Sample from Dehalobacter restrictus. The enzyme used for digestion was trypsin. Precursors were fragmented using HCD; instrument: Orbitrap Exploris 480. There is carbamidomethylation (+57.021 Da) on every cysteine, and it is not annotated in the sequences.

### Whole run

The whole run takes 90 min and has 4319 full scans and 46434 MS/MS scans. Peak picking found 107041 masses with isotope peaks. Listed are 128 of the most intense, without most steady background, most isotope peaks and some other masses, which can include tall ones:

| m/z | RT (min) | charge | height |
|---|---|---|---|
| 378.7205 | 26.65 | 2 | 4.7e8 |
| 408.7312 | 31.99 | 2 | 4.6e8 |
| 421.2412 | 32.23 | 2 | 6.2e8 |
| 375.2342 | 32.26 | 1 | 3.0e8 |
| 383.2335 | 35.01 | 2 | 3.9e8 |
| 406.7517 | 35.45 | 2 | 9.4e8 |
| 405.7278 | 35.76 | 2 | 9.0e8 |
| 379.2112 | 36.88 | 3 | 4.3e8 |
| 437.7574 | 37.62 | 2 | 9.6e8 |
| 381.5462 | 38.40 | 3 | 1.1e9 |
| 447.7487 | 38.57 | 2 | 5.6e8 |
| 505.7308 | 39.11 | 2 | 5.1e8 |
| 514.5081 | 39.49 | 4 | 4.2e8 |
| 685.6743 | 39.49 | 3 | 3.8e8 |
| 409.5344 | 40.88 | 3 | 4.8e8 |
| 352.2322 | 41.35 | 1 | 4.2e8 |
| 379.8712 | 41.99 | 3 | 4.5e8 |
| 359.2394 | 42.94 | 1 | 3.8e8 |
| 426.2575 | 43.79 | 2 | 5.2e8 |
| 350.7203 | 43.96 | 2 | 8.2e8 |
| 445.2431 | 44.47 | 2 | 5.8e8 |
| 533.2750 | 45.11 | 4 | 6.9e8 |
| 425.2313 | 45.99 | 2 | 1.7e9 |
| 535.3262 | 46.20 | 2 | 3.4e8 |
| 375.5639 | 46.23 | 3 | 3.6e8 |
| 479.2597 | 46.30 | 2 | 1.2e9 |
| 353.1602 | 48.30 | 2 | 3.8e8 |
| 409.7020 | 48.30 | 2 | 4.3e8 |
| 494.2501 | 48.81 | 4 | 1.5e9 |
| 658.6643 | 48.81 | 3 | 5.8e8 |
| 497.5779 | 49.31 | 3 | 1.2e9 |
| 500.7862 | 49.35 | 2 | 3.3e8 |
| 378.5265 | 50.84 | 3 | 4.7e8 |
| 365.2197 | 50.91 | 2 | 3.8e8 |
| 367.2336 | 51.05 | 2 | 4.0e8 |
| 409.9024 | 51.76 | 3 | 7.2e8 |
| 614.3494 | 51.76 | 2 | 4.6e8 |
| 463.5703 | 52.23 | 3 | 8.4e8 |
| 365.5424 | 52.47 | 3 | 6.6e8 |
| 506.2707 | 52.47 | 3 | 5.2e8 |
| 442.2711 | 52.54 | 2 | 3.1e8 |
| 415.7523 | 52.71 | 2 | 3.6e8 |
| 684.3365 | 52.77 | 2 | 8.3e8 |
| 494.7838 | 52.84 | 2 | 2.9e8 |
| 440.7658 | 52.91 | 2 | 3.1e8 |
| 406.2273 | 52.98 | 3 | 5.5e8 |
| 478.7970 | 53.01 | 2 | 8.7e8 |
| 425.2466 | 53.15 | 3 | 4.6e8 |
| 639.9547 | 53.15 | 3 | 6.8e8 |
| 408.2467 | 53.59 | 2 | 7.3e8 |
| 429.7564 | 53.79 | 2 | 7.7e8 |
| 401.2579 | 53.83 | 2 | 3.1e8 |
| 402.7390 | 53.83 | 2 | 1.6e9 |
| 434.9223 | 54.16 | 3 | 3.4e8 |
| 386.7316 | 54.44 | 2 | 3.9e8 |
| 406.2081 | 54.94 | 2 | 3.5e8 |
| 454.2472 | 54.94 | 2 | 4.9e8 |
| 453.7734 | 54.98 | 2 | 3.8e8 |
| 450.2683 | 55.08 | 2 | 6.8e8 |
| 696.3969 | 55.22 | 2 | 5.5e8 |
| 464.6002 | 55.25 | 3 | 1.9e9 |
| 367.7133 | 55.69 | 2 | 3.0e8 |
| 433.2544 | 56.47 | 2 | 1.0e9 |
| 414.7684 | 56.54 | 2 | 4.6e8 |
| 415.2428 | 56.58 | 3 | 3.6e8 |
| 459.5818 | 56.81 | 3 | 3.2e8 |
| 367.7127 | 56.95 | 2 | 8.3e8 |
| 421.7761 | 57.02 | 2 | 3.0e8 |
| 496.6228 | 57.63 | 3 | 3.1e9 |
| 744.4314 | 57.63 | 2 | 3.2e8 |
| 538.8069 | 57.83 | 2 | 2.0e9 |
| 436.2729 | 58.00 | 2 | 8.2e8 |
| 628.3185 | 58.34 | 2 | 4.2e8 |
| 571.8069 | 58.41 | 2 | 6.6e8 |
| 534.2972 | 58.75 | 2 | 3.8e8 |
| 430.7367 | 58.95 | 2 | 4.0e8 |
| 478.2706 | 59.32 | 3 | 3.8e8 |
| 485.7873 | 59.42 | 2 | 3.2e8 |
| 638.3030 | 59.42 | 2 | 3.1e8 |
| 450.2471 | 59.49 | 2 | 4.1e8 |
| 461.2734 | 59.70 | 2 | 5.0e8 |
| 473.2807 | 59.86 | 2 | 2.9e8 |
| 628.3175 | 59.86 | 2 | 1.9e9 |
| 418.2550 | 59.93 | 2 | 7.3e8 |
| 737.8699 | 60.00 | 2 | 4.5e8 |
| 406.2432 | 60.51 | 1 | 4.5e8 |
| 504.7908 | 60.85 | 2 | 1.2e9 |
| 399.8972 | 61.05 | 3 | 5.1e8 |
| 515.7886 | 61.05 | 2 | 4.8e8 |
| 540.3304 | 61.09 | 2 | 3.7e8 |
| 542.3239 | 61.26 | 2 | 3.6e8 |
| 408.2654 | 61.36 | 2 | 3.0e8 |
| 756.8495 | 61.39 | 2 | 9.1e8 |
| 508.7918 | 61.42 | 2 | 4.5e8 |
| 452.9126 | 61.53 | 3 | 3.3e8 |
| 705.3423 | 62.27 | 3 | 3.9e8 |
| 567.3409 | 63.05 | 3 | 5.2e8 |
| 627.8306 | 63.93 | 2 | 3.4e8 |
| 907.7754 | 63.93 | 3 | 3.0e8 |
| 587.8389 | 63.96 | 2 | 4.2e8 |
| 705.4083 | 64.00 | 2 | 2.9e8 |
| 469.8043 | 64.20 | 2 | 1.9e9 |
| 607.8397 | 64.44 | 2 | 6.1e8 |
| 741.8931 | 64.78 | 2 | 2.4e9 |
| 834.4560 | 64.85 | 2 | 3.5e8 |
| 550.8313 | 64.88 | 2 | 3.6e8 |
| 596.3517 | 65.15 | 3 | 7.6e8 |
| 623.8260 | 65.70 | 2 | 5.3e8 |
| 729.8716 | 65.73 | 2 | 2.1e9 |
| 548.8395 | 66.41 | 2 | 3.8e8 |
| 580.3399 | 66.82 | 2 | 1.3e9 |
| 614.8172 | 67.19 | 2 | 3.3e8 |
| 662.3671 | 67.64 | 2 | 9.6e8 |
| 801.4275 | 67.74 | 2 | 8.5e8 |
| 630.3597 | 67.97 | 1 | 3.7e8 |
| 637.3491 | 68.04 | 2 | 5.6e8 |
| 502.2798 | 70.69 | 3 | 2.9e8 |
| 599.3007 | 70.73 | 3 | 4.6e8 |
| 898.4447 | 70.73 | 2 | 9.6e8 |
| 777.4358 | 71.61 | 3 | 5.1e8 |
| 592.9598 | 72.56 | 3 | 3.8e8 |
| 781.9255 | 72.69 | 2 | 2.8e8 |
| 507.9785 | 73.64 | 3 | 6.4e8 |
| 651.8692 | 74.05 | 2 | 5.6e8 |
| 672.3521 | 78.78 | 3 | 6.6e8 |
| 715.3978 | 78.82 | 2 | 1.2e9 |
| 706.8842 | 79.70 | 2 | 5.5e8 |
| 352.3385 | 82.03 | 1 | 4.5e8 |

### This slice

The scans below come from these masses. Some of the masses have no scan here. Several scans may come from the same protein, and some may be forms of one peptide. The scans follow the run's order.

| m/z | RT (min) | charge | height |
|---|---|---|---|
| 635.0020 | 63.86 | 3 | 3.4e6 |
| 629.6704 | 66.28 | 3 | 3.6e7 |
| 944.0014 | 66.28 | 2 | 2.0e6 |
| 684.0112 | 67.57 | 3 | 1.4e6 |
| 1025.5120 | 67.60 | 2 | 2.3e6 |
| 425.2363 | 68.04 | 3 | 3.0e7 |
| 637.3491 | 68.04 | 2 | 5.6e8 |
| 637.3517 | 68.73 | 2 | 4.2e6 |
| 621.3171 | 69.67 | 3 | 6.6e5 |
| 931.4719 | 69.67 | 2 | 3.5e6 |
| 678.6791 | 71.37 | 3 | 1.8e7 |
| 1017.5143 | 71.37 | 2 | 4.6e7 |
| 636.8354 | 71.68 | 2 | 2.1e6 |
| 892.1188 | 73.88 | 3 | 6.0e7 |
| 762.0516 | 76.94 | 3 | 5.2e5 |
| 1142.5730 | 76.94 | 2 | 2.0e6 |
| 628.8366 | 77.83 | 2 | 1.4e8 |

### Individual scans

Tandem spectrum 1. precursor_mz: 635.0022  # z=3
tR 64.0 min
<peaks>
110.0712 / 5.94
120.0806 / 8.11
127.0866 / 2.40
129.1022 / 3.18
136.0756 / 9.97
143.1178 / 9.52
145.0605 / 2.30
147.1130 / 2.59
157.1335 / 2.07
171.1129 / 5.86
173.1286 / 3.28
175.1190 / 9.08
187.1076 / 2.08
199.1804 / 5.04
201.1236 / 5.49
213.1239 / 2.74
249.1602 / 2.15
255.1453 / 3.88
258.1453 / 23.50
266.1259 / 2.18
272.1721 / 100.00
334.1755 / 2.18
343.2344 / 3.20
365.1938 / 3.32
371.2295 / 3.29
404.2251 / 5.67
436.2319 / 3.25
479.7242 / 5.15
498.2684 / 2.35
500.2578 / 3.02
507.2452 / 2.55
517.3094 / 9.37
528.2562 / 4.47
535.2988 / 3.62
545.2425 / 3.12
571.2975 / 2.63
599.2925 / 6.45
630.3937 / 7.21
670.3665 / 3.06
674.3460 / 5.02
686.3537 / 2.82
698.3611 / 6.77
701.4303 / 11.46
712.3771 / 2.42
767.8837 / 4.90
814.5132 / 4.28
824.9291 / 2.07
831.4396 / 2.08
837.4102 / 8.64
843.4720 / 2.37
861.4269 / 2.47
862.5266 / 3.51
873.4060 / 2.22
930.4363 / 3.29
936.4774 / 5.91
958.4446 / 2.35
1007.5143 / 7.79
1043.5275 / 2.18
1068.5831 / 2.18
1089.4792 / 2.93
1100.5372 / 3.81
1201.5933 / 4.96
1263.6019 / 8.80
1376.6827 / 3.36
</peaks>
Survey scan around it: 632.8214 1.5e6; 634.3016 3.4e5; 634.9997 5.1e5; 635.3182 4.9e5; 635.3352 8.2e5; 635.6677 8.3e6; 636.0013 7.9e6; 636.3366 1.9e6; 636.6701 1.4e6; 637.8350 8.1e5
Ion assignments: y7 701.4303; y5 517.3094; y1 175.1190; y6 630.3937; y4 404.2251; b9²⁺ 479.7242; y8 814.5132; b10²⁺ 545.2425; b10 1089.4792; a2 127.0866; b9 958.4446
Proposed peptides:
  GPAM(ox)SRQE(me)AMLAILTGAR (confidence 25%)
  GPAM(ox)SR(me)QEAMLAILTGAR (confidence 15%)
  anything else (confidence 60%)
Too few site-determining ions to place the modification firmly.
Source protein: Nicotinate-nucleotide--dimethylbenzimidazole phosphoribosyltransferase (cobT, A0A857DIK5), if the peptide is right

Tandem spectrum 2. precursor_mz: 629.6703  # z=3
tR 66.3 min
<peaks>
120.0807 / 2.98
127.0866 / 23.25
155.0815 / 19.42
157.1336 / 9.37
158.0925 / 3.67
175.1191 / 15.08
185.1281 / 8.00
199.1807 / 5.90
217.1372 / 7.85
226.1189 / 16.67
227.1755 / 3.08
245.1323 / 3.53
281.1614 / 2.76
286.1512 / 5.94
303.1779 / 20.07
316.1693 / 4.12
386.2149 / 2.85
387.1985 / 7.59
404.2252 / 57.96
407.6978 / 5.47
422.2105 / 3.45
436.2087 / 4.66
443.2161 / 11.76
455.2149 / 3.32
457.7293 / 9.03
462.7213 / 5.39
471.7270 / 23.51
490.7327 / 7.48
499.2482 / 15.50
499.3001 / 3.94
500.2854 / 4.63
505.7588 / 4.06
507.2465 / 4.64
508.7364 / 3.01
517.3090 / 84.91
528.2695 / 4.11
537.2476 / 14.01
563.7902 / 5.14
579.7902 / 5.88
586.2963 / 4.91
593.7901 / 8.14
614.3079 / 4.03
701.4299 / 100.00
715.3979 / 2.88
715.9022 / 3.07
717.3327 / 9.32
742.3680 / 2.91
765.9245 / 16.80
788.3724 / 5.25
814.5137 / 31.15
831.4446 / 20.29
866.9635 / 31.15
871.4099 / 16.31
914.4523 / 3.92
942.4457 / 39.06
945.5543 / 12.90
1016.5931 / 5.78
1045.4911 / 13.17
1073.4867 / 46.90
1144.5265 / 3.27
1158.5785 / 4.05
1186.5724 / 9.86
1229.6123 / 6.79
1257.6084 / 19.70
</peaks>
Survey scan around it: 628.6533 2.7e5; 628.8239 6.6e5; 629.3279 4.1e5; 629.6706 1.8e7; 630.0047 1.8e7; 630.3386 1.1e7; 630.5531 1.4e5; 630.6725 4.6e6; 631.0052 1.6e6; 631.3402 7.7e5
Ion assignments: y7 701.4299; y5 517.3090; y4 404.2252; b10 1073.4867; b9 942.4457; y8 814.5137; y16²⁺ 866.9635; b9²⁺ 471.7270; a2 127.0866; y15²⁺ 831.4446; y3 303.1779; b12 1257.6084; b2 155.0815; y14²⁺ 765.9245; b3 226.1189; b8 871.4099; y1 175.1191; b10²⁺ 537.2476; a10 1045.4911; y9 945.5543; b11 1186.5724; internal-LA-CO 157.1336; b11²⁺ 593.7901; internal-LA 185.1281; internal-ML-CO 217.1372; y4-NH3 387.1985; a12 1229.6123; y3-NH3 286.1512; internal-IL-CO 199.1807; y10 1016.5931; b9-H2O²⁺ 462.7213; b8²⁺ 436.2087; y5-NH3 500.2854; internal-AML 316.1693; a11 1158.5785; b6 614.3079; y5-H2O 499.3001; a9 914.4523; y1-NH3 158.0925; internal-ML 245.1323; internal-IL 227.1755; b7 742.3680; y4-H2O 386.2149
Proposed peptides:
  GPAMSR(me)QEAMLAILTGAR (confidence 80%)
  anything else (confidence 20%)
Source protein: Nicotinate-nucleotide--dimethylbenzimidazole phosphoribosyltransferase (cobT, A0A857DIK5), if the peptide is right

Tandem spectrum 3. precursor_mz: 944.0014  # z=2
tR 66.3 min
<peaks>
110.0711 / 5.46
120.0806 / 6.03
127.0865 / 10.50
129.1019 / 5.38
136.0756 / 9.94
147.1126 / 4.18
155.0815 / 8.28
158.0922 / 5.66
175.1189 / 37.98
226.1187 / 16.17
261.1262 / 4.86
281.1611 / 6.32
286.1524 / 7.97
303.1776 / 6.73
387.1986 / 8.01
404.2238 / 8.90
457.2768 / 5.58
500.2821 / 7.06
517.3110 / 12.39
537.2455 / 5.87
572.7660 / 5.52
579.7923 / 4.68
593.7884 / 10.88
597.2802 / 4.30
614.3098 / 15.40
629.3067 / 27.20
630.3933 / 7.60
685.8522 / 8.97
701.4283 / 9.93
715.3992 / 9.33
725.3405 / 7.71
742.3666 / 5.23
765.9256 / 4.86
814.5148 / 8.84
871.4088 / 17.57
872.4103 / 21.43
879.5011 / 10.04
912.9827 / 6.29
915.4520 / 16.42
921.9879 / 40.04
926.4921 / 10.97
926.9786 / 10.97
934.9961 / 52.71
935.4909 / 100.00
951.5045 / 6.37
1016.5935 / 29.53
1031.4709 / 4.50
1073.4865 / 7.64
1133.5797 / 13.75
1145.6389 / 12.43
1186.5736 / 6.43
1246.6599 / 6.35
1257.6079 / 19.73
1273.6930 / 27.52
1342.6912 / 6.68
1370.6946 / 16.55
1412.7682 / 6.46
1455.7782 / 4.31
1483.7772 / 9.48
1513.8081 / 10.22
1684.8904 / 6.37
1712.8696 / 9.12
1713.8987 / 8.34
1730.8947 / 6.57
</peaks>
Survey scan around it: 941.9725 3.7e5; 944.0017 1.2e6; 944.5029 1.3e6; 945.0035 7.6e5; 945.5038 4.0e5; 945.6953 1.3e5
Ion assignments: precursor-NH3²⁺ 935.4909; precursor-H2O²⁺ 934.9961; y1 175.1189; y10 1016.5935; y12 1273.6930; b12²⁺ 629.3067; b12 1257.6079; b8 871.4088; b13 1370.6946; b3 226.1187; b6 614.3098; y11 1145.6389; y5 517.3110; b11²⁺ 593.7884; a2 127.0865; y14-NH3 1513.8081; y7 701.4283; b14 1483.7772; b17 1712.8696; b13²⁺ 685.8522; y4 404.2238; y8 814.5148; b2 155.0815; y4-NH3 387.1986; y3-NH3 286.1524; b7-NH3 725.3405; b10 1073.4865; y6 630.3933; y5-NH3 500.2821; y3 303.1776; a13 1342.6912; b11 1186.5736; a17 1684.8904; b10²⁺ 537.2455; y1-NH3 158.0922; b7 742.3666; y14²⁺ 765.9256; a14 1455.7782; b6-NH3 597.2802
Proposed peptides:
  GPAMSR(me)QEAMLAILTGAR (confidence 65%)
  anything else (confidence 35%)
Source protein: Nicotinate-nucleotide--dimethylbenzimidazole phosphoribosyltransferase (cobT, A0A857DIK5), if the peptide is right

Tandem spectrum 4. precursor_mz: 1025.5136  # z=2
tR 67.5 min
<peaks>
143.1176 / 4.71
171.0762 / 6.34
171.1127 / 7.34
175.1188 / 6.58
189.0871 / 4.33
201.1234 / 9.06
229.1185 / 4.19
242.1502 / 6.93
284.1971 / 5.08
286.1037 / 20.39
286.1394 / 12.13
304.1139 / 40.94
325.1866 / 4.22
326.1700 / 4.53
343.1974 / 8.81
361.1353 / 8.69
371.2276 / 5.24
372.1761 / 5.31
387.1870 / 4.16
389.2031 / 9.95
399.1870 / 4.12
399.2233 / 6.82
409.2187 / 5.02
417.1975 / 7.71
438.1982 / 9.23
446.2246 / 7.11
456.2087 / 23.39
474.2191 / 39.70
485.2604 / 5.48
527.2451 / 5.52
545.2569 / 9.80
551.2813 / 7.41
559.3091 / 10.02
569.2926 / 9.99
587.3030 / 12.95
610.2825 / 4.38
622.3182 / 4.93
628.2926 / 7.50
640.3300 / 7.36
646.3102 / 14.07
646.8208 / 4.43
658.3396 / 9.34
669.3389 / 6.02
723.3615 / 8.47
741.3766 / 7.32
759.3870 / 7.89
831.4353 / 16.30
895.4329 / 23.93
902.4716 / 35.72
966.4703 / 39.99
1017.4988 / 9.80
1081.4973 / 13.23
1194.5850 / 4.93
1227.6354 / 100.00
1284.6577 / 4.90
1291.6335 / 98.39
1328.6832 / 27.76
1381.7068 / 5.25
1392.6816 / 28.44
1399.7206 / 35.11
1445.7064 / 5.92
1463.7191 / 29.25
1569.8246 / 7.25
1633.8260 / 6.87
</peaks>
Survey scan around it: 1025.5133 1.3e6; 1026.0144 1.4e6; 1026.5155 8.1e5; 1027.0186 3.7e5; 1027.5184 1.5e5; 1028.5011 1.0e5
Ion assignments: y11-CH4SO 1227.6354; y11 1291.6335; b3 304.1139; y8 966.4703; b5 474.2191; y8-CH4SO 902.4716; y13-CH4SO 1399.7206; y13 1463.7191; y12 1392.6816; y12-CH4SO 1328.6832; y7 895.4329; b5-H2O 456.2087; b3-H2O 286.1037; y7-CH4SO 831.4353; y9 1081.4973; b6 587.3030; internal-DIG 286.1394; a6 559.3091; b6-H2O 569.2926; a4 389.2031; y9-CH4SO 1017.4988; b7 658.3396; internal-DI-CO 201.1234; internal-GIAT 343.1974; y13-H2O²⁺ 723.3615; b8 759.3870; b4 417.1975; b7-H2O 640.3300; internal-IG 171.1127; b8-H2O 741.3766; y15-CH4SO 1569.8246; a5 446.2246; internal-GIA 242.1502; y15 1633.8260; internal-DIGI 399.2233; y1 175.1188; b2-H2O 171.0762; y5 669.3389; y13-H2O 1445.7064; internal-IGI 284.1971; y3 409.2187; y10 1194.5850; internal-IG-CO 143.1176; internal-PLD 326.1700; b2 189.0871; internal-DI 229.1185; internal-TDIG 387.1870; b4-H2O 399.1870
Proposed peptides:
  STDIGIATPLDAPELM(ox)AYR (confidence 99%)
Source protein: Nicotinate-nucleotide--dimethylbenzimidazole phosphoribosyltransferase (cobT, A0A857DIK5)

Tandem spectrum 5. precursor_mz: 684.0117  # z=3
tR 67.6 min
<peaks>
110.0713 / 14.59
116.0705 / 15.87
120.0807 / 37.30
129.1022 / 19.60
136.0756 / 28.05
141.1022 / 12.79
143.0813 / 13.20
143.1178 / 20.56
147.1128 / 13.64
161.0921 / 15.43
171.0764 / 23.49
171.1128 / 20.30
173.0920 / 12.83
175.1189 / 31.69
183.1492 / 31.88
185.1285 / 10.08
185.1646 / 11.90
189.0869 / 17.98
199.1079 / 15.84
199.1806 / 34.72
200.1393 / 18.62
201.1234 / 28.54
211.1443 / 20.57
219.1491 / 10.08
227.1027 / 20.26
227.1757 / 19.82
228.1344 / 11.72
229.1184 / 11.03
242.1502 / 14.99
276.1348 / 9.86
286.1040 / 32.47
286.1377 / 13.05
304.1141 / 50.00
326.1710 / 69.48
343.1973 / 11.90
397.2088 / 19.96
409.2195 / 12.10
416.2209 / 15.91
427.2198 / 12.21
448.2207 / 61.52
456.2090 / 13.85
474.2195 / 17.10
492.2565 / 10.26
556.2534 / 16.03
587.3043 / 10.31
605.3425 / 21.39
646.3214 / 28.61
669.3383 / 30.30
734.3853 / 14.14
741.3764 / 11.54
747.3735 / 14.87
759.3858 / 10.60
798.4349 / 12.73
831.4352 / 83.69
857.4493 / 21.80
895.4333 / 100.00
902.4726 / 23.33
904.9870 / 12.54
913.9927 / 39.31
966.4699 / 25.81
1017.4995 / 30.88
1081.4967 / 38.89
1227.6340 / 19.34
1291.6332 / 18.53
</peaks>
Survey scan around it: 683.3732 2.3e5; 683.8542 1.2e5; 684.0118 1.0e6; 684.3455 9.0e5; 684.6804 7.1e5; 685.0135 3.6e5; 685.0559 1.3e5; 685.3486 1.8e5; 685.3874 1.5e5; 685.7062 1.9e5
Same neutral mass as scan 4, at another charge and at about the same time. The peaks in common include scan 4's b8, y1, y3, y5, y7, y8, y9 and y11.
Ion assignments: y7 895.4333; y7-CH4SO 831.4352; internal-PLD 326.1710; y7²⁺ 448.2207; b3 304.1141; y9 1081.4967; b3-H2O 286.1040; y1 175.1189; y9-CH4SO 1017.4995; y5 669.3383; y11²⁺ 646.3214; Y immonium 136.0756; y8 966.4699; b2-H2O 171.0764; y8-CH4SO 902.4726; y5-CH4SO 605.3425; internal-PLDA 397.2088; y11-CH4SO 1227.6340; y11 1291.6332; b2 189.0869; b5 474.2195; y4 556.2534; y7-CH4SO²⁺ 416.2209; a2 161.0921; internal-GIA 242.1502; y6-CH4SO 734.3853; b5-H2O 456.2090; internal-DIG 286.1377; internal-TPLD 427.2198; y3 409.2195; internal-GIAT 343.1973; b8-H2O 741.3764; b8 759.3858; b6 587.3043; y4-CH4SO 492.2565
Proposed peptides:
  STDIGIATPLDAPELM(ox)AYR (confidence 99%)
Source protein: Nicotinate-nucleotide--dimethylbenzimidazole phosphoribosyltransferase (cobT, A0A857DIK5)

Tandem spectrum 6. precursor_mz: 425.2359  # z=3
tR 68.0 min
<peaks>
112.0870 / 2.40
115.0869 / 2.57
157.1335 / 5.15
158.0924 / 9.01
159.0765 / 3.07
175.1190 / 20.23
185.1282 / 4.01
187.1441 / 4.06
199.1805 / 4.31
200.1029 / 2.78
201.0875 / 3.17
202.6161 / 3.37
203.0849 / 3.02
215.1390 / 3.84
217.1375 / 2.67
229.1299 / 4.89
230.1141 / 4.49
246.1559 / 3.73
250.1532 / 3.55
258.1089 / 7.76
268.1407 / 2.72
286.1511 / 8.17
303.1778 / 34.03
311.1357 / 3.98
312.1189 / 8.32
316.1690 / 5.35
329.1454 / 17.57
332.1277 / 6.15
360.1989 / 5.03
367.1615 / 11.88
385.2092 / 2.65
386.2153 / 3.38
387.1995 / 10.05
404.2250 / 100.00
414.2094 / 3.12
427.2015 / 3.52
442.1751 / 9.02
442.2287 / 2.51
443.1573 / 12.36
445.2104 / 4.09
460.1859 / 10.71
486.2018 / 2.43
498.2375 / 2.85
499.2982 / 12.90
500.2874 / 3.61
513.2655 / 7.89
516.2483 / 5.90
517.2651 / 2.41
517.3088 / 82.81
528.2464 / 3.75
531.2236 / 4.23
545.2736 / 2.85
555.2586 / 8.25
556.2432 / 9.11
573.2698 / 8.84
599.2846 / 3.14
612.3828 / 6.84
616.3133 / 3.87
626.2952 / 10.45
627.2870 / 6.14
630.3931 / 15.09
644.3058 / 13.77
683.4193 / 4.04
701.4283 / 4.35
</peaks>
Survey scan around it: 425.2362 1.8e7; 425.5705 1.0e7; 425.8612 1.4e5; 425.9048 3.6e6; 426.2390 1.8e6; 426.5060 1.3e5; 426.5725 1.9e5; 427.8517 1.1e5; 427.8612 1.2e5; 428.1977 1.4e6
Ion assignments: y4 404.2250; y5 517.3088; y3 303.1778; y1 175.1190; b3 329.1454; y6 630.3931; b6 644.3058; y5-H2O 499.2982; b4-NH3 443.1573; b4 460.1859; b6-H2O 626.2952; y4-NH3 387.1995; b5-NH3 556.2432; b4-H2O 442.1751; y1-NH3 158.0924; b5 573.2698; b3-NH3 312.1189; b5-H2O 555.2586; y3-NH3 286.1511; b2 258.1089; y6-H2O 612.3828; internal-EAM 332.1277; internal-AML 316.1690; internal-LA-CO 157.1335; y2-NH3 229.1299; a2 230.1141; y7 701.4283; internal-EAML 445.2104; internal-LT-CO 187.1441; y7-H2O 683.4193; internal-LA 185.1282; b3-H2O 311.1357; a6 616.3133; internal-LT 215.1390; y2 246.1559; y5-NH3 500.2874; y5-H2O²⁺ 250.1532; y4-H2O 386.2153; y4²⁺ 202.6161; internal-EA 201.0875; internal-TG 159.0765; internal-AM 203.0849; a5 545.2736; R-NH3 immonium 112.0870
Proposed peptides:
  QEAMLAILTGAR (confidence 99%)
Source protein: Nicotinate-nucleotide--dimethylbenzimidazole phosphoribosyltransferase (cobT, A0A857DIK5)

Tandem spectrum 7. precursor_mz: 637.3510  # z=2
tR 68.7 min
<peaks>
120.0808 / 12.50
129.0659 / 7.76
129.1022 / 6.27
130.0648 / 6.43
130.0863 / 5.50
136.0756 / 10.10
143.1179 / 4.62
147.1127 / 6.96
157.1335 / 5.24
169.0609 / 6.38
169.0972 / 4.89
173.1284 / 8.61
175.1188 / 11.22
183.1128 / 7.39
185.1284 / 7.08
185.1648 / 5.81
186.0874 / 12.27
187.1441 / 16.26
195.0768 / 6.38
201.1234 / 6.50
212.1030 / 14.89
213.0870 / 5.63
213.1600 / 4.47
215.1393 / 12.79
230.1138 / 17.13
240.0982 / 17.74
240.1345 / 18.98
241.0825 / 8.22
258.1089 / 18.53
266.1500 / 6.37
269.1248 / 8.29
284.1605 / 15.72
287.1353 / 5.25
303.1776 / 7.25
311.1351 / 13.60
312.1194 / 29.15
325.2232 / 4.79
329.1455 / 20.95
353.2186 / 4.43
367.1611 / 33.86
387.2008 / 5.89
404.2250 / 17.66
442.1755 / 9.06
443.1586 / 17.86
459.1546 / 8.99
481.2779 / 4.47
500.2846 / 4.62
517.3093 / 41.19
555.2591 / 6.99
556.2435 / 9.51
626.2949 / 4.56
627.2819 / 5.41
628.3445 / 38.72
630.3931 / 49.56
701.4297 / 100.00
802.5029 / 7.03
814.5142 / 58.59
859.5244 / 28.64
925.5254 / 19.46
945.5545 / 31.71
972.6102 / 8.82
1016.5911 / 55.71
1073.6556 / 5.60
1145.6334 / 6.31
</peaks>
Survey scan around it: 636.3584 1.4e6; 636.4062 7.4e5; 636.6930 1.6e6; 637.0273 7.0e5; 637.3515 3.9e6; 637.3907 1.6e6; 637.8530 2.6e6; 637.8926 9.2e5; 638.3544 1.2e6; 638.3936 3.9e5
The same neutral mass as scan 6, in a different charge state. Recurring here: scan 6's b2, b3, y1, y3, y4, y5, y6 and y7.
Ion assignments: y7 701.4297; y8 814.5142; y10 1016.5911; y6 630.3931; y5 517.3093; precursor-H2O²⁺ 628.3445; y9 945.5545; b3-NH3 312.1194; b3 329.1455; b2 258.1089; b4-NH3 443.1586; b2-H2O 240.0982; y4 404.2250; a2 230.1138; internal-LT-CO 187.1441; b3-H2O 311.1351; internal-LT 215.1393; y1 175.1188; b5-NH3 556.2435; b4-H2O 442.1755; b2-NH3 241.0825; internal-GA 129.0659; y3 303.1776; internal-LA 185.1284; b5-H2O 555.2591; y11 1145.6334; y4-NH3 387.2008; b6-NH3 627.2819; internal-LA-CO 157.1335; y5-NH3 500.2846; b6-H2O 626.2949
Proposed peptides:
  QEAMLAILTGAR (confidence 99%)
Source protein: Nicotinate-nucleotide--dimethylbenzimidazole phosphoribosyltransferase (cobT, A0A857DIK5)
Likely interfering peptide: VTTIGGILGTITK, charge 2, m/z 637.39; its peaks: y1 147.1127; b2 201.1234; y8 802.5029; y9 859.5244; y10 972.6102; y11 1073.6556

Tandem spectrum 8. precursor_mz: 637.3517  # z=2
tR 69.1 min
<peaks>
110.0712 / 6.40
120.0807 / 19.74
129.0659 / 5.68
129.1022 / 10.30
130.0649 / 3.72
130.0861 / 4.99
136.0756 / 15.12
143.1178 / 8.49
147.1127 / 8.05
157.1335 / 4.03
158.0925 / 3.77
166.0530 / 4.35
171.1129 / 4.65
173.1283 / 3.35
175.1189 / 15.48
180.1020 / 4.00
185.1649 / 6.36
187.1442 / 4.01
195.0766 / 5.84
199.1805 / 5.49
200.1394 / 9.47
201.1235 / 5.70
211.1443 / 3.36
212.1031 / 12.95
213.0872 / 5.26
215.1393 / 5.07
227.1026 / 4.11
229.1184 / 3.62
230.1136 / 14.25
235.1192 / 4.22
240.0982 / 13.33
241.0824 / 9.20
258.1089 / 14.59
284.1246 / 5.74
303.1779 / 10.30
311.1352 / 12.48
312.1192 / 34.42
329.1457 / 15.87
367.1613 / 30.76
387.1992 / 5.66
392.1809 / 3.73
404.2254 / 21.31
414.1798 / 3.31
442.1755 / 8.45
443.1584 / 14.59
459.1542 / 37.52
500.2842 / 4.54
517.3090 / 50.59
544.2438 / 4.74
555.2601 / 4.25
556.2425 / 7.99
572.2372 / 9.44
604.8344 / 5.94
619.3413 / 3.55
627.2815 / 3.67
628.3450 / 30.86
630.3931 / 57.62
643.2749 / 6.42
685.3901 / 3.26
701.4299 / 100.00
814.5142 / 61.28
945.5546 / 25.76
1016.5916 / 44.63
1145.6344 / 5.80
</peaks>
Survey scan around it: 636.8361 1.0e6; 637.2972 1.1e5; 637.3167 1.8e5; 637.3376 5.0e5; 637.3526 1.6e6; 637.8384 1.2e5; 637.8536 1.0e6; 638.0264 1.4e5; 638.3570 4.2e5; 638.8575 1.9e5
Same precursor as scan 7 and at about the same time. Recurring here: that scan's y4, y5, y6, y7, y8, y9, y10 and y11.
Ion assignments: y7 701.4299; y8 814.5142; y6 630.3931; y5 517.3090; y10 1016.5916; b3-NH3 312.1192; precursor-H2O²⁺ 628.3450; y9 945.5546; y4 404.2254; b3 329.1457; y1 175.1189; b2 258.1089; b4-NH3 443.1584; a2 230.1136; b2-H2O 240.0982; b3-H2O 311.1352; y3 303.1779; b2-NH3 241.0824; b4-H2O 442.1755; b5-NH3 556.2425; y11 1145.6344; internal-GA 129.0659; y4-NH3 387.1992; internal-LT 215.1393; y5-NH3 500.2842; b5-H2O 555.2601; internal-LT-CO 187.1442; y1-NH3 158.0925; b6-NH3 627.2815
Proposed peptides:
  QEAMLAILTGAR (confidence 99%)
Source protein: Nicotinate-nucleotide--dimethylbenzimidazole phosphoribosyltransferase (cobT, A0A857DIK5)

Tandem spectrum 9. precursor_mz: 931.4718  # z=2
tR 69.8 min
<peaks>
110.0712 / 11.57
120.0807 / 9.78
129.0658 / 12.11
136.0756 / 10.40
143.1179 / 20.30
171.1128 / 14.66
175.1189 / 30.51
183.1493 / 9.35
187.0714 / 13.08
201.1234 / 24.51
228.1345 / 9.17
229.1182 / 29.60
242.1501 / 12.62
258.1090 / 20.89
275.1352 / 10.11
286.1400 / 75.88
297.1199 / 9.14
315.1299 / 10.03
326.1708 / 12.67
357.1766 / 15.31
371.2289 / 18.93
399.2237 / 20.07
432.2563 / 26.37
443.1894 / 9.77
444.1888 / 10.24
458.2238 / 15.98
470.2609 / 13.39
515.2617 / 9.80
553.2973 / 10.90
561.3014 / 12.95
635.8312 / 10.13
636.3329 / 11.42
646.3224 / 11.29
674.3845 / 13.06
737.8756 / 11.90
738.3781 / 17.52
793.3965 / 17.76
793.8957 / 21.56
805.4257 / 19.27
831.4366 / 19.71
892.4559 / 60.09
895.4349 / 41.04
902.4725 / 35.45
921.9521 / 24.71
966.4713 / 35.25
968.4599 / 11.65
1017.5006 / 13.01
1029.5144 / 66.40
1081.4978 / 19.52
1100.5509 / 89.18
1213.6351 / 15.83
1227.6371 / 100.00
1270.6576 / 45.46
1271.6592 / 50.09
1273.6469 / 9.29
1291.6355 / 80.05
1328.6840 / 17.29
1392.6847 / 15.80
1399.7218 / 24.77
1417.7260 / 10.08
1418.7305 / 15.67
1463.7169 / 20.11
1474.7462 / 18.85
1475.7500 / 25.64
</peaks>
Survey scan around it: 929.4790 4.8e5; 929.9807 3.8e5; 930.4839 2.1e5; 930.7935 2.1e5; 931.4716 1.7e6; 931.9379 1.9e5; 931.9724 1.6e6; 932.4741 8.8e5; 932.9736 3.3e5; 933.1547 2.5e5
Relative to scan 4, this peptide measures about 188.08 Da lighter. Shared peaks include scan 4's y1, y7, y8, y9, y11, y12 and y13. Moved by the same mass: scan 4's b4 to 229.1182 (b2 here), b5 to 286.1400 (b3 here), b6 to 399.2237 (b4 here), b7 to 470.2609 (b5 here).
Ion assignments: y11-CH4SO 1227.6371; y11 1291.6355; b3 286.1400; y7 895.4349; y8-CH4SO 902.4725; y8 966.4713; y1 175.1189; b2 229.1182; y13-CH4SO 1399.7218; a2 201.1234; y13 1463.7169; b4 399.2237; y7-CH4SO 831.4366; y9 1081.4978; a4 371.2289; y12-CH4SO 1328.6840; y12 1392.6847; b5 470.2609; y9-CH4SO 1017.5006; internal-PLD 326.1708; internal-GIA 242.1501; y11²⁺ 646.3224; b6-H2O 553.2973; Y immonium 136.0756
Proposed peptides:
  DIGIATPLDAPELM(ox)AYR (confidence 99%)
Source protein: Nicotinate-nucleotide--dimethylbenzimidazole phosphoribosyltransferase (cobT, A0A857DIK5)

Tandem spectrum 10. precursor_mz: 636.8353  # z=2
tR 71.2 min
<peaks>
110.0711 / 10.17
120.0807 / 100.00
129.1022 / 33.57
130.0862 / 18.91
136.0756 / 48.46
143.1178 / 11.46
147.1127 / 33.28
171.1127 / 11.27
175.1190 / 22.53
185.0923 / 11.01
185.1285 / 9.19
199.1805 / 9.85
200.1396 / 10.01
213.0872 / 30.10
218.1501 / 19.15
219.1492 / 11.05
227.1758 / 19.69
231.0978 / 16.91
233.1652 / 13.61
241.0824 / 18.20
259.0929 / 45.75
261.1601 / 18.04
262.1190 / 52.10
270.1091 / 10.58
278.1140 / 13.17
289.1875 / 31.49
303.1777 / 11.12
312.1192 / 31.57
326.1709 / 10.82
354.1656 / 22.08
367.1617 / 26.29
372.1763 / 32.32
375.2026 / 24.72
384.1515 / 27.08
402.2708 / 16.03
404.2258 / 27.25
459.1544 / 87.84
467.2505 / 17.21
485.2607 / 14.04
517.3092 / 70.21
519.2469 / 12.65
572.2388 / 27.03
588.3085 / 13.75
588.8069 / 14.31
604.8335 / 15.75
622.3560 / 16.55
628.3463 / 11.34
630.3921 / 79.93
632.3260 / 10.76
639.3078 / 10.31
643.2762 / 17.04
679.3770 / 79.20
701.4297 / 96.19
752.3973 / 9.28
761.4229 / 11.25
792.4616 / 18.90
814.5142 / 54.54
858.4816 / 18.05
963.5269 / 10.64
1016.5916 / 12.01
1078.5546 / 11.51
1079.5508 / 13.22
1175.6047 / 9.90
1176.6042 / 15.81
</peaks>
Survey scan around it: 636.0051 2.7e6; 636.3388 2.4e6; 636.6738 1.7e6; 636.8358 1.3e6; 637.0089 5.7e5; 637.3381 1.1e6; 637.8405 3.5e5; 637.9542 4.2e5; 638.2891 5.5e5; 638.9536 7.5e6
Against scan 6, this peptide measures about 1.03 Da lighter. Recurring here: that scan's y1, y3, y4, y5, y6 and y7. Shifted by that mass: that scan's b4 to 459.1544, b5 to 572.2388, b6 to 643.2762.
Ion assignments: y7 701.4297; b4 459.1544; y6 630.3921; y5 517.3092; y8 814.5142; b3 312.1192; a2 213.0872; y4 404.2258; b5 572.2388; y1 175.1190; b2 241.0824; b6 643.2762; precursor-CH4SO²⁺ 604.8335; y3 303.1777
Proposed peptides:
  (pyro)-QEAM(ox)LAILTGAR (confidence 99%)
Source protein: Nicotinate-nucleotide--dimethylbenzimidazole phosphoribosyltransferase (cobT, A0A857DIK5)
Likely interfering peptide: EEILFVPDGNLGGYIAAK, charge 3, m/z 636.00; its peaks: y1 147.1127; y2 218.1501; b2 259.0929; y3 289.1875; b3 372.1763; y4 402.2708; b4 485.2607; y6 622.3560; b5 632.3260; y7 679.3770; y8 792.4616; y10 963.5269; y11 1078.5546; y12 1175.6047

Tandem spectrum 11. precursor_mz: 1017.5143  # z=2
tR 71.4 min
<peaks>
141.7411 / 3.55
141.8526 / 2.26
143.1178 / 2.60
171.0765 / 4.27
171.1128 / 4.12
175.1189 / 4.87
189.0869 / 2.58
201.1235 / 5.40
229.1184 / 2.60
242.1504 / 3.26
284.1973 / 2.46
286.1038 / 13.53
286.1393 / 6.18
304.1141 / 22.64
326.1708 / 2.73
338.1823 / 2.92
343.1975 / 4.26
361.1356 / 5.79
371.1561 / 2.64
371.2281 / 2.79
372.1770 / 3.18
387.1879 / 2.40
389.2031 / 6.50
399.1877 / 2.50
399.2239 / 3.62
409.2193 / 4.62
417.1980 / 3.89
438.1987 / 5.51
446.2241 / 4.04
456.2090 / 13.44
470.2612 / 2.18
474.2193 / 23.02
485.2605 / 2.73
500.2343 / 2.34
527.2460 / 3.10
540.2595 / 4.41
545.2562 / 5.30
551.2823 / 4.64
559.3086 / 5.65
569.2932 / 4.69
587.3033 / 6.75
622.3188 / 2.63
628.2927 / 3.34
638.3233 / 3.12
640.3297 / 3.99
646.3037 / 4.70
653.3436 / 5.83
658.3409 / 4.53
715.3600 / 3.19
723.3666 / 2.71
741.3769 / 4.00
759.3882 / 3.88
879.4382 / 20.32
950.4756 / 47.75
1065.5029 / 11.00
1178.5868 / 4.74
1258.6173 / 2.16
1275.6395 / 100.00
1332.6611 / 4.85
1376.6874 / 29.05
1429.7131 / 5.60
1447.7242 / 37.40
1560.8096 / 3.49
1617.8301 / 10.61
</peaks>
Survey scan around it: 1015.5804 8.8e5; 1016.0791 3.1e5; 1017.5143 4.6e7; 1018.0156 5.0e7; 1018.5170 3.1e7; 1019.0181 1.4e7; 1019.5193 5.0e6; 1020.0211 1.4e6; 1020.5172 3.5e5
Against scan 4, the neutral mass is about 16.00 Da lighter. Shared peaks include scan 4's b3, b4, b5, b6, b7, b8, y1 and y3. Moved by the same mass: scan 4's y5 to 653.3436, y7 to 879.4382, y8 to 950.4756, y9 to 1065.5029, y10 to 1178.5868.
Ion assignments: y11 1275.6395; y8 950.4756; y13 1447.7242; y12 1376.6874; b5 474.2193; b3 304.1141; y7 879.4382; b3-H2O 286.1038; b5-H2O 456.2090; y9 1065.5029; y15 1617.8301; b6 587.3033; a4 389.2031; internal-DIG 286.1393; y5 653.3436; a6 559.3086; y13-H2O 1429.7131; internal-DI-CO 201.1235; y1 175.1189; y10 1178.5868; b6-H2O 569.2932; y3 409.2193; b7 658.3409; y4 540.2595; b2-H2O 171.0765; internal-GIAT 343.1975; internal-IG 171.1128; a5 446.2241; b8-H2O 741.3769; b7-H2O 640.3297; b4 417.1980; b8 759.3882; internal-DIGI 399.2239; y14 1560.8096; internal-GIA 242.1504; y13-H2O²⁺ 715.3600; y11²⁺ 638.3233; y2 338.1823; internal-PLD 326.1708; internal-IG-CO 143.1178; internal-DI 229.1184; b2 189.0869; b4-H2O 399.1877; internal-IGI 284.1973; internal-TDIG 387.1879; y11-NH3 1258.6173
Proposed peptides:
  STDIGIATPLDAPELMAYR (confidence 99%)
Source protein: Nicotinate-nucleotide--dimethylbenzimidazole phosphoribosyltransferase (cobT, A0A857DIK5)

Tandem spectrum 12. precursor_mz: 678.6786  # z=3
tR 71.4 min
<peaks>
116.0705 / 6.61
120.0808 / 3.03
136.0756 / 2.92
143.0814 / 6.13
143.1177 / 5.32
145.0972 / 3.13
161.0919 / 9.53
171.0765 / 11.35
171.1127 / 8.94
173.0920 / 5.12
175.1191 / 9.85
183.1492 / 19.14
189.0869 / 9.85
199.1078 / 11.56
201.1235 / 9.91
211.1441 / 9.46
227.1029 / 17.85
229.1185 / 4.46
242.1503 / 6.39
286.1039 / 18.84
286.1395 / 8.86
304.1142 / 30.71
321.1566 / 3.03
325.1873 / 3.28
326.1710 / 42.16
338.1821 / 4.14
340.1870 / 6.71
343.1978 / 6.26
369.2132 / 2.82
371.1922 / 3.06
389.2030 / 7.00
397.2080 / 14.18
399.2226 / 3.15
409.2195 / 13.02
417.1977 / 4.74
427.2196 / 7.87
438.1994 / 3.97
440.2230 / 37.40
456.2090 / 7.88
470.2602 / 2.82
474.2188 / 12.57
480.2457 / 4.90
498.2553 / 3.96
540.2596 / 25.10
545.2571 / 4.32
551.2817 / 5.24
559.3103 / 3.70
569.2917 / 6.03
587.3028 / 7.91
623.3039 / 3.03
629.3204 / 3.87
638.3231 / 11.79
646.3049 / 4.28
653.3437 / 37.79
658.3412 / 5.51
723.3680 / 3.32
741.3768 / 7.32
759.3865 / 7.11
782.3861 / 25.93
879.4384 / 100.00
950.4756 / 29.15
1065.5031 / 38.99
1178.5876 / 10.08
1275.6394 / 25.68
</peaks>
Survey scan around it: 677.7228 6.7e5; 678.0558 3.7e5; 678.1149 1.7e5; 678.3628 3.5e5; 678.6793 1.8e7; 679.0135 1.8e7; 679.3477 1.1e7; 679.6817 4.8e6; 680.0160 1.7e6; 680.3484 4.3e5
The same neutral mass as scan 11, in a different charge state and at about the same time. The peaks in common include scan 11's y4, y5, y7, y8, y9, y10, y11 and y11²⁺.
Ion assignments: y7 879.4384; internal-PLD 326.1710; y9 1065.5031; y5 653.3437; y7²⁺ 440.2230; b3 304.1142; y8 950.4756; y6 782.3861; y11 1275.6394; y4 540.2596; internal-PL-CO 183.1492; b3-H2O 286.1039; internal-PE 227.1029; internal-PLDA 397.2080; y3 409.2195; b5 474.2188; y11²⁺ 638.3231; internal-TP 199.1078; b2-H2O 171.0765; y10 1178.5876; internal-DI-CO 201.1235; y1 175.1191; b2 189.0869; a2 161.0919; internal-PL 211.1441; internal-IG 171.1127; internal-DIG 286.1395; b6 587.3028; b5-H2O 456.2090; internal-TPLD 427.2196; b8-H2O 741.3768; b8 759.3865; a4 389.2030; internal-PEL 340.1870; internal-GIA 242.1503; internal-GIAT 343.1978; b6-H2O 569.2917; b7 658.3412; internal-IG-CO 143.1177; internal-AT 173.0920; b4 417.1977; internal-DI 229.1185; y2 338.1821; y11-H2O²⁺ 629.3204; a6 559.3103; internal-DIGI 399.2226; internal-AT-CO 145.0972; internal-PLDAPE 623.3039; y2-NH3 321.1566; Y immonium 136.0756
Proposed peptides:
  STDIGIATPLDAPELMAYR (confidence 99%)
Source protein: Nicotinate-nucleotide--dimethylbenzimidazole phosphoribosyltransferase (cobT, A0A857DIK5)

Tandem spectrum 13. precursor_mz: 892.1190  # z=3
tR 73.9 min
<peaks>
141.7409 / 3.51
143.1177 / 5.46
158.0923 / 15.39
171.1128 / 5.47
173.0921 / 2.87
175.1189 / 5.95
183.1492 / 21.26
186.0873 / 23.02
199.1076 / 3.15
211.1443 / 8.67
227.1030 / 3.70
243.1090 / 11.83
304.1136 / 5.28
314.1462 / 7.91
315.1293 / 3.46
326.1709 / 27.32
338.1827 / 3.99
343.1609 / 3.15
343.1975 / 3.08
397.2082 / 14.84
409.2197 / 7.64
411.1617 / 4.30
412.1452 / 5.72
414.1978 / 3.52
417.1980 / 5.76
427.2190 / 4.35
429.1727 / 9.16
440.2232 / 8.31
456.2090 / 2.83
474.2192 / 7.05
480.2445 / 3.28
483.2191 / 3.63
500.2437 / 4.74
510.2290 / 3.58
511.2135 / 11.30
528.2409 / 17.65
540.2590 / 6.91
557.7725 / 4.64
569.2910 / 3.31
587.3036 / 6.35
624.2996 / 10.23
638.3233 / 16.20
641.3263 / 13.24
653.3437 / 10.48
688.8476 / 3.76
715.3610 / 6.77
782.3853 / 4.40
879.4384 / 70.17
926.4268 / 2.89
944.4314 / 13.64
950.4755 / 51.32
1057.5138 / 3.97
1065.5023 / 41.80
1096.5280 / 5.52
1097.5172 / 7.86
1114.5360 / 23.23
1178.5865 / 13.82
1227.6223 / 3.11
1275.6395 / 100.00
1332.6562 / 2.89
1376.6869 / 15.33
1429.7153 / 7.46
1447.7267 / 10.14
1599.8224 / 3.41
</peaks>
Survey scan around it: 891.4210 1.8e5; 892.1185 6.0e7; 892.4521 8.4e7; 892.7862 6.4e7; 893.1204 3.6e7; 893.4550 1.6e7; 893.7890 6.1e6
Against scan 11, this peptide measures about 640.32 Da heavier. The peaks in common include that scan's y7, y8, y9, y10, y11, y11²⁺, y12 and y13. Moved by the same mass: that scan's b3 to 944.4314 (b10 here), b4 to 1057.5138 (b11 here), b5 to 1114.5360 (b12 here), b6 to 1227.6223 (b13 here).
Ion assignments: y11 1275.6395; y7 879.4384; y8 950.4755; y9 1065.5023; internal-PLD 326.1709; b12 1114.5360; b2 186.0873; internal-PL-CO 183.1492; b6 528.2409; y11²⁺ 638.3233; a2 158.0923; y12 1376.6869; internal-PLDA 397.2082; y10 1178.5865; b10 944.4314; b7 641.3263; b3 243.1090; b6-NH3 511.2135; y5 653.3437; b7-NH3 624.2996; y13 1447.7267; b5 429.1727; internal-PL 211.1443; y7²⁺ 440.2232; b4 314.1462; b12-NH3 1097.5172; y3 409.2197; y13-H2O 1429.7153; y4 540.2590; y13-H2O²⁺ 715.3610; y1 175.1189; internal-ISTD 417.1980; b5-NH3 412.1452; b12-H2O 1096.5280; internal-IG 171.1128; internal-IG-CO 143.1177; internal-STD 304.1136; a6 500.2437; y6 782.3853; internal-TPLD 427.2190; b5-H2O 411.1617; y2 338.1827; b11 1057.5138; y12²⁺ 688.8476; internal-PE 227.1030; b6-H2O 510.2290; internal-AGAD 315.1293; y15-H2O 1599.8224; internal-TP 199.1076; internal-GADV 343.1609; b13 1227.6223; internal-GIAT 343.1975; b10-H2O 926.4268; internal-AT 173.0921
Proposed peptides:
  NAGADVISTDIGIATPLDAPELMAYR (confidence 99%)
Source protein: Nicotinate-nucleotide--dimethylbenzimidazole phosphoribosyltransferase (cobT, A0A857DIK5)

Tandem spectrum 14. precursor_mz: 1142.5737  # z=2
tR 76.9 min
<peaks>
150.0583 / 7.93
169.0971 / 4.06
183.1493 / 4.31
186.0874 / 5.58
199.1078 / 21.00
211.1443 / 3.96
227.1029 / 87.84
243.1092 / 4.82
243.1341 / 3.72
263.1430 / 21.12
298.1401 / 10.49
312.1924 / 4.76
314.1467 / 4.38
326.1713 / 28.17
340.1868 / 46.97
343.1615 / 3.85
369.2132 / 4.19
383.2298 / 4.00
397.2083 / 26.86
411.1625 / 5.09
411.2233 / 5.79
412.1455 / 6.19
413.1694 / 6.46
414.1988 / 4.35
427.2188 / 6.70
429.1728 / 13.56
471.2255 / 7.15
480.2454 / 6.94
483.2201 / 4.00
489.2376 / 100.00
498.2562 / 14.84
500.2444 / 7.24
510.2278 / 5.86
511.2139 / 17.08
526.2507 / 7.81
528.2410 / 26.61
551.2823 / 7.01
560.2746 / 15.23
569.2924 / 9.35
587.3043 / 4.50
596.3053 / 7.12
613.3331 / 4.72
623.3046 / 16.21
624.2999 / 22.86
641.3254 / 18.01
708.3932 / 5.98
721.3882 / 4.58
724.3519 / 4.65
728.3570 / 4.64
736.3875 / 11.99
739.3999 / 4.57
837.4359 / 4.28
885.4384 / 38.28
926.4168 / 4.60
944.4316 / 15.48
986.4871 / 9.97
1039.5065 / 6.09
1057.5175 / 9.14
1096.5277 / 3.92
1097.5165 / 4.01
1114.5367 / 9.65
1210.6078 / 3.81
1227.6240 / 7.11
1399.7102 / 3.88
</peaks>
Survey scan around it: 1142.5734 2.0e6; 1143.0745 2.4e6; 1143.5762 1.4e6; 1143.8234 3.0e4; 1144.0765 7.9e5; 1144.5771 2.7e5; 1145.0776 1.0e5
Against scan 13, the neutral mass is about 390.20 Da lighter. The peaks in common include that scan's b4, b5, b6, b7, b10, b11, b12 and b13. Moved by the same mass: that scan's y4 to 150.0583 (y1 here), y5 to 263.1430 (y2 here), y7 to 489.2376 (y4 here), y8 to 560.2746 (y5 here), y11 to 885.4384 (y8 here).
Ion assignments: y4 489.2376; internal-PE 227.1029; internal-PEL 340.1868; y8 885.4384; internal-PLD 326.1713; internal-PLDA 397.2083; b6 528.2410; b7-NH3 624.2999; y2 263.1430; internal-TP 199.1078; b7 641.3254; b6-NH3 511.2139; internal-PLDAPE 623.3046; b10 944.4316; y5 560.2746; b5 429.1728; internal-APE 298.1401; y9 986.4871; b12 1114.5367; b11 1057.5175; y1 150.0583; a6 500.2444; y4-H2O 471.2255; b13 1227.6240; internal-TPLD 427.2188; internal-DAPE 413.1694; b5-NH3 412.1455; b11-H2O 1039.5065; b6-H2O 510.2278; internal-APEL 411.2233; b2 186.0874; b5-H2O 411.1625; b3 243.1092; internal-TPL 312.1924; a7 613.3331; b8 728.3570; b10-H2O 926.4168; b4 314.1467; internal-PL-CO 183.1493; internal-AP 169.0971; b12-NH3 1097.5165; internal-IATP 383.2298; internal-PL 211.1443; b12-H2O 1096.5277; b15 1399.7102; internal-GADV 343.1615; internal-EL 243.1341
Proposed peptides:
  NAGADVISTDIGIATPLDAPELM (confidence 99%)
Source protein: Nicotinate-nucleotide--dimethylbenzimidazole phosphoribosyltransferase (cobT, A0A857DIK5)

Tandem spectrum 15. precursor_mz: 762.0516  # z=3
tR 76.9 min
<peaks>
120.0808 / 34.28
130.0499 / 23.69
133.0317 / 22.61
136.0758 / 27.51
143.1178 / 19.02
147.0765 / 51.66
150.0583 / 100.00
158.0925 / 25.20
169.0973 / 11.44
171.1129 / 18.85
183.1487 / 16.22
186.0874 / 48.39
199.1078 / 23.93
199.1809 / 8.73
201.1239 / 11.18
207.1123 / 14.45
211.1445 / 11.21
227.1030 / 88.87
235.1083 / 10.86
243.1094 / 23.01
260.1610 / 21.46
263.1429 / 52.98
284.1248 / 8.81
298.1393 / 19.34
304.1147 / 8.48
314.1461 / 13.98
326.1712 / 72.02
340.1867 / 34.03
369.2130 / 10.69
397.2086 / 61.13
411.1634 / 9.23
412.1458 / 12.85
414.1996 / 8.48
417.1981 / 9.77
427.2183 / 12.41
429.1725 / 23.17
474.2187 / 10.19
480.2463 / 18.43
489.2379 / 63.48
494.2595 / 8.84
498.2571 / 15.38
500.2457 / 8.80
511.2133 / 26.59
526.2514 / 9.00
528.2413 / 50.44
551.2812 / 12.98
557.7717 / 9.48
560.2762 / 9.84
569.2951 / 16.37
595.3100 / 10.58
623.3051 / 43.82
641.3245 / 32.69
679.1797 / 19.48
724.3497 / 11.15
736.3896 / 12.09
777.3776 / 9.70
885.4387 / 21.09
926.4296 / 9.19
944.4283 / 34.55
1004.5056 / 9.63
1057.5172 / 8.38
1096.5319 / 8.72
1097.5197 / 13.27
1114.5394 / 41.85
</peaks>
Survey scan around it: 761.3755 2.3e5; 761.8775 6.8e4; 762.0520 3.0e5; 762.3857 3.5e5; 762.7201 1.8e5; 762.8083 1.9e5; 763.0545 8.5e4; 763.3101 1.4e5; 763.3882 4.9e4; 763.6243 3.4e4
Same neutral mass as scan 14, in a different charge state and at about the same time. The peaks in common include scan 14's b10, b11, b12, y1, y2, y4, y5 and y8.
Ion assignments: y1 150.0583; internal-PE 227.1030; internal-PLD 326.1712; y4 489.2379; internal-PLDA 397.2086; y2 263.1429; b6 528.2413; b2 186.0874; internal-PLDAPE 623.3051; b12 1114.5394; b10 944.4283; internal-PEL 340.1867; b7 641.3245; b6-NH3 511.2133; a2 158.0925; internal-TP 199.1078; b5 429.1725; b3 243.1094; y8 885.4387; internal-APE 298.1393; internal-IG-CO 143.1178; internal-IG 171.1129; internal-PL-CO 183.1487; b4 314.1461; b12-NH3 1097.5197; b5-NH3 412.1458; internal-TPLD 427.2183; internal-AP 169.0973; internal-PL 211.1445; internal-IS 201.1239; y5 560.2762; internal-ISTD 417.1981; b5-H2O 411.1634; b10-H2O 926.4296; internal-PLDAP 494.2595; internal-DAP 284.1248; a6 500.2457; b12-H2O 1096.5319; internal-STD 304.1147; b11 1057.5172
Proposed peptides:
  NAGADVISTDIGIATPLDAPELM (confidence 99%)
Source protein: Nicotinate-nucleotide--dimethylbenzimidazole phosphoribosyltransferase (cobT, A0A857DIK5)

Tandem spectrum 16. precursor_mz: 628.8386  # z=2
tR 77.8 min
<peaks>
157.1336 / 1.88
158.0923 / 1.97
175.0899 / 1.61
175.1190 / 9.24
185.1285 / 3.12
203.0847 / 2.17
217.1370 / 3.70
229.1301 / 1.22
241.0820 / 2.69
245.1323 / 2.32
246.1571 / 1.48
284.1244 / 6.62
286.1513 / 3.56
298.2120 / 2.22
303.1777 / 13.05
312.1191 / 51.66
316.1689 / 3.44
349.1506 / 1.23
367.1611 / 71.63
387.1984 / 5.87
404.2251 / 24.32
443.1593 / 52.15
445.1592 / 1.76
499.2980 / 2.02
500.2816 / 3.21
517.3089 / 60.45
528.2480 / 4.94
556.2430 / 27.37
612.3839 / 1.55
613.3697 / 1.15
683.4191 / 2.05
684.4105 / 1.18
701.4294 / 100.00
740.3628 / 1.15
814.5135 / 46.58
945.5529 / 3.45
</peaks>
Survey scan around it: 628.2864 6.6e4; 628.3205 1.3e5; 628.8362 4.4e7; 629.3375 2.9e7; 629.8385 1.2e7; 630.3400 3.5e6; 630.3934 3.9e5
Relative to scan 10, this peptide measures about 15.99 Da lighter. Shared peaks include scan 10's b2, b3, y1, y3, y4, y5, y7 and y8. Shifted by that mass: scan 10's b4 to 443.1593, b5 to 556.2430.
Ion assignments: y7 701.4294; y5 517.3089; b4 443.1593; b3 312.1191; y8 814.5135; b5 556.2430; y4 404.2251; y3 303.1777; y1 175.1190; a3 284.1244; y4-NH3 387.1984; a5 528.2480; internal-ML-CO 217.1370; y3-NH3 286.1513; y9 945.5529; internal-AML 316.1689; y5-NH3 500.2816; internal-LA 185.1285; b2 241.0820; internal-ML 245.1323; internal-LAI 298.2120; internal-AM 203.0847; y7-H2O 683.4191; y5-H2O 499.2980; y1-NH3 158.0923; internal-LA-CO 157.1336; internal-AM-CO 175.0899; y6-H2O 612.3839; y2 246.1571; y2-NH3 229.1301; y7-NH3 684.4105; b7 740.3628; y6-NH3 613.3697
Proposed peptides:
  (pyro)-QEAMLAILTGAR (confidence 99%)
Source protein: Nicotinate-nucleotide--dimethylbenzimidazole phosphoribosyltransferase (cobT, A0A857DIK5)

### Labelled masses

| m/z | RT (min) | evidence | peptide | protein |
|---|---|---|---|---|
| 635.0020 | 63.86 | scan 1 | GPAM(ox)SRQE(me)AMLAILTGAR (only a guess) | cobT, if the peptide is right |
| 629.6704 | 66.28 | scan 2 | GPAMSR(me)QEAMLAILTGAR (uncertain) | cobT, if the peptide is right |
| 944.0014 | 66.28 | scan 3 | GPAMSR(me)QEAMLAILTGAR (uncertain) | cobT, if the peptide is right |
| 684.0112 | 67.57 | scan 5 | STDIGIATPLDAPELM(ox)AYR | cobT |
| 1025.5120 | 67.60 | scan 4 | STDIGIATPLDAPELM(ox)AYR | cobT |
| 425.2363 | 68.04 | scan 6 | QEAMLAILTGAR | cobT |
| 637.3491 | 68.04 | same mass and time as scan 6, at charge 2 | QEAMLAILTGAR | cobT |
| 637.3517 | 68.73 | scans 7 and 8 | QEAMLAILTGAR | cobT |
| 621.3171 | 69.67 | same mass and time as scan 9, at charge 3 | DIGIATPLDAPELM(ox)AYR | cobT |
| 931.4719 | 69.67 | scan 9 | DIGIATPLDAPELM(ox)AYR | cobT |
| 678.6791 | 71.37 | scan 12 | STDIGIATPLDAPELMAYR | cobT |
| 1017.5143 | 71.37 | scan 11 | STDIGIATPLDAPELMAYR | cobT |
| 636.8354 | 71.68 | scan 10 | (pyro)-QEAM(ox)LAILTGAR | cobT |
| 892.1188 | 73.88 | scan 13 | NAGADVISTDIGIATPLDAPELMAYR | cobT |
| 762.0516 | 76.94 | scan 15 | NAGADVISTDIGIATPLDAPELM | cobT |
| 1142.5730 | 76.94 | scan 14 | NAGADVISTDIGIATPLDAPELM | cobT |
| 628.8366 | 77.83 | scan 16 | (pyro)-QEAMLAILTGAR | cobT |

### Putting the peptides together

- Scans 4, 5, 6, 7, 8, 9, 10, 11, 12, 13, 14, 15 and 16: 5 peptides of Nicotinate-nucleotide--dimethylbenzimidazole phosphoribosyltransferase (cobT, A0A857DIK5). These scans cover residues 125-150 and 167-178 of its 372 residues. Scans 1, 2 and 3 may belong here too.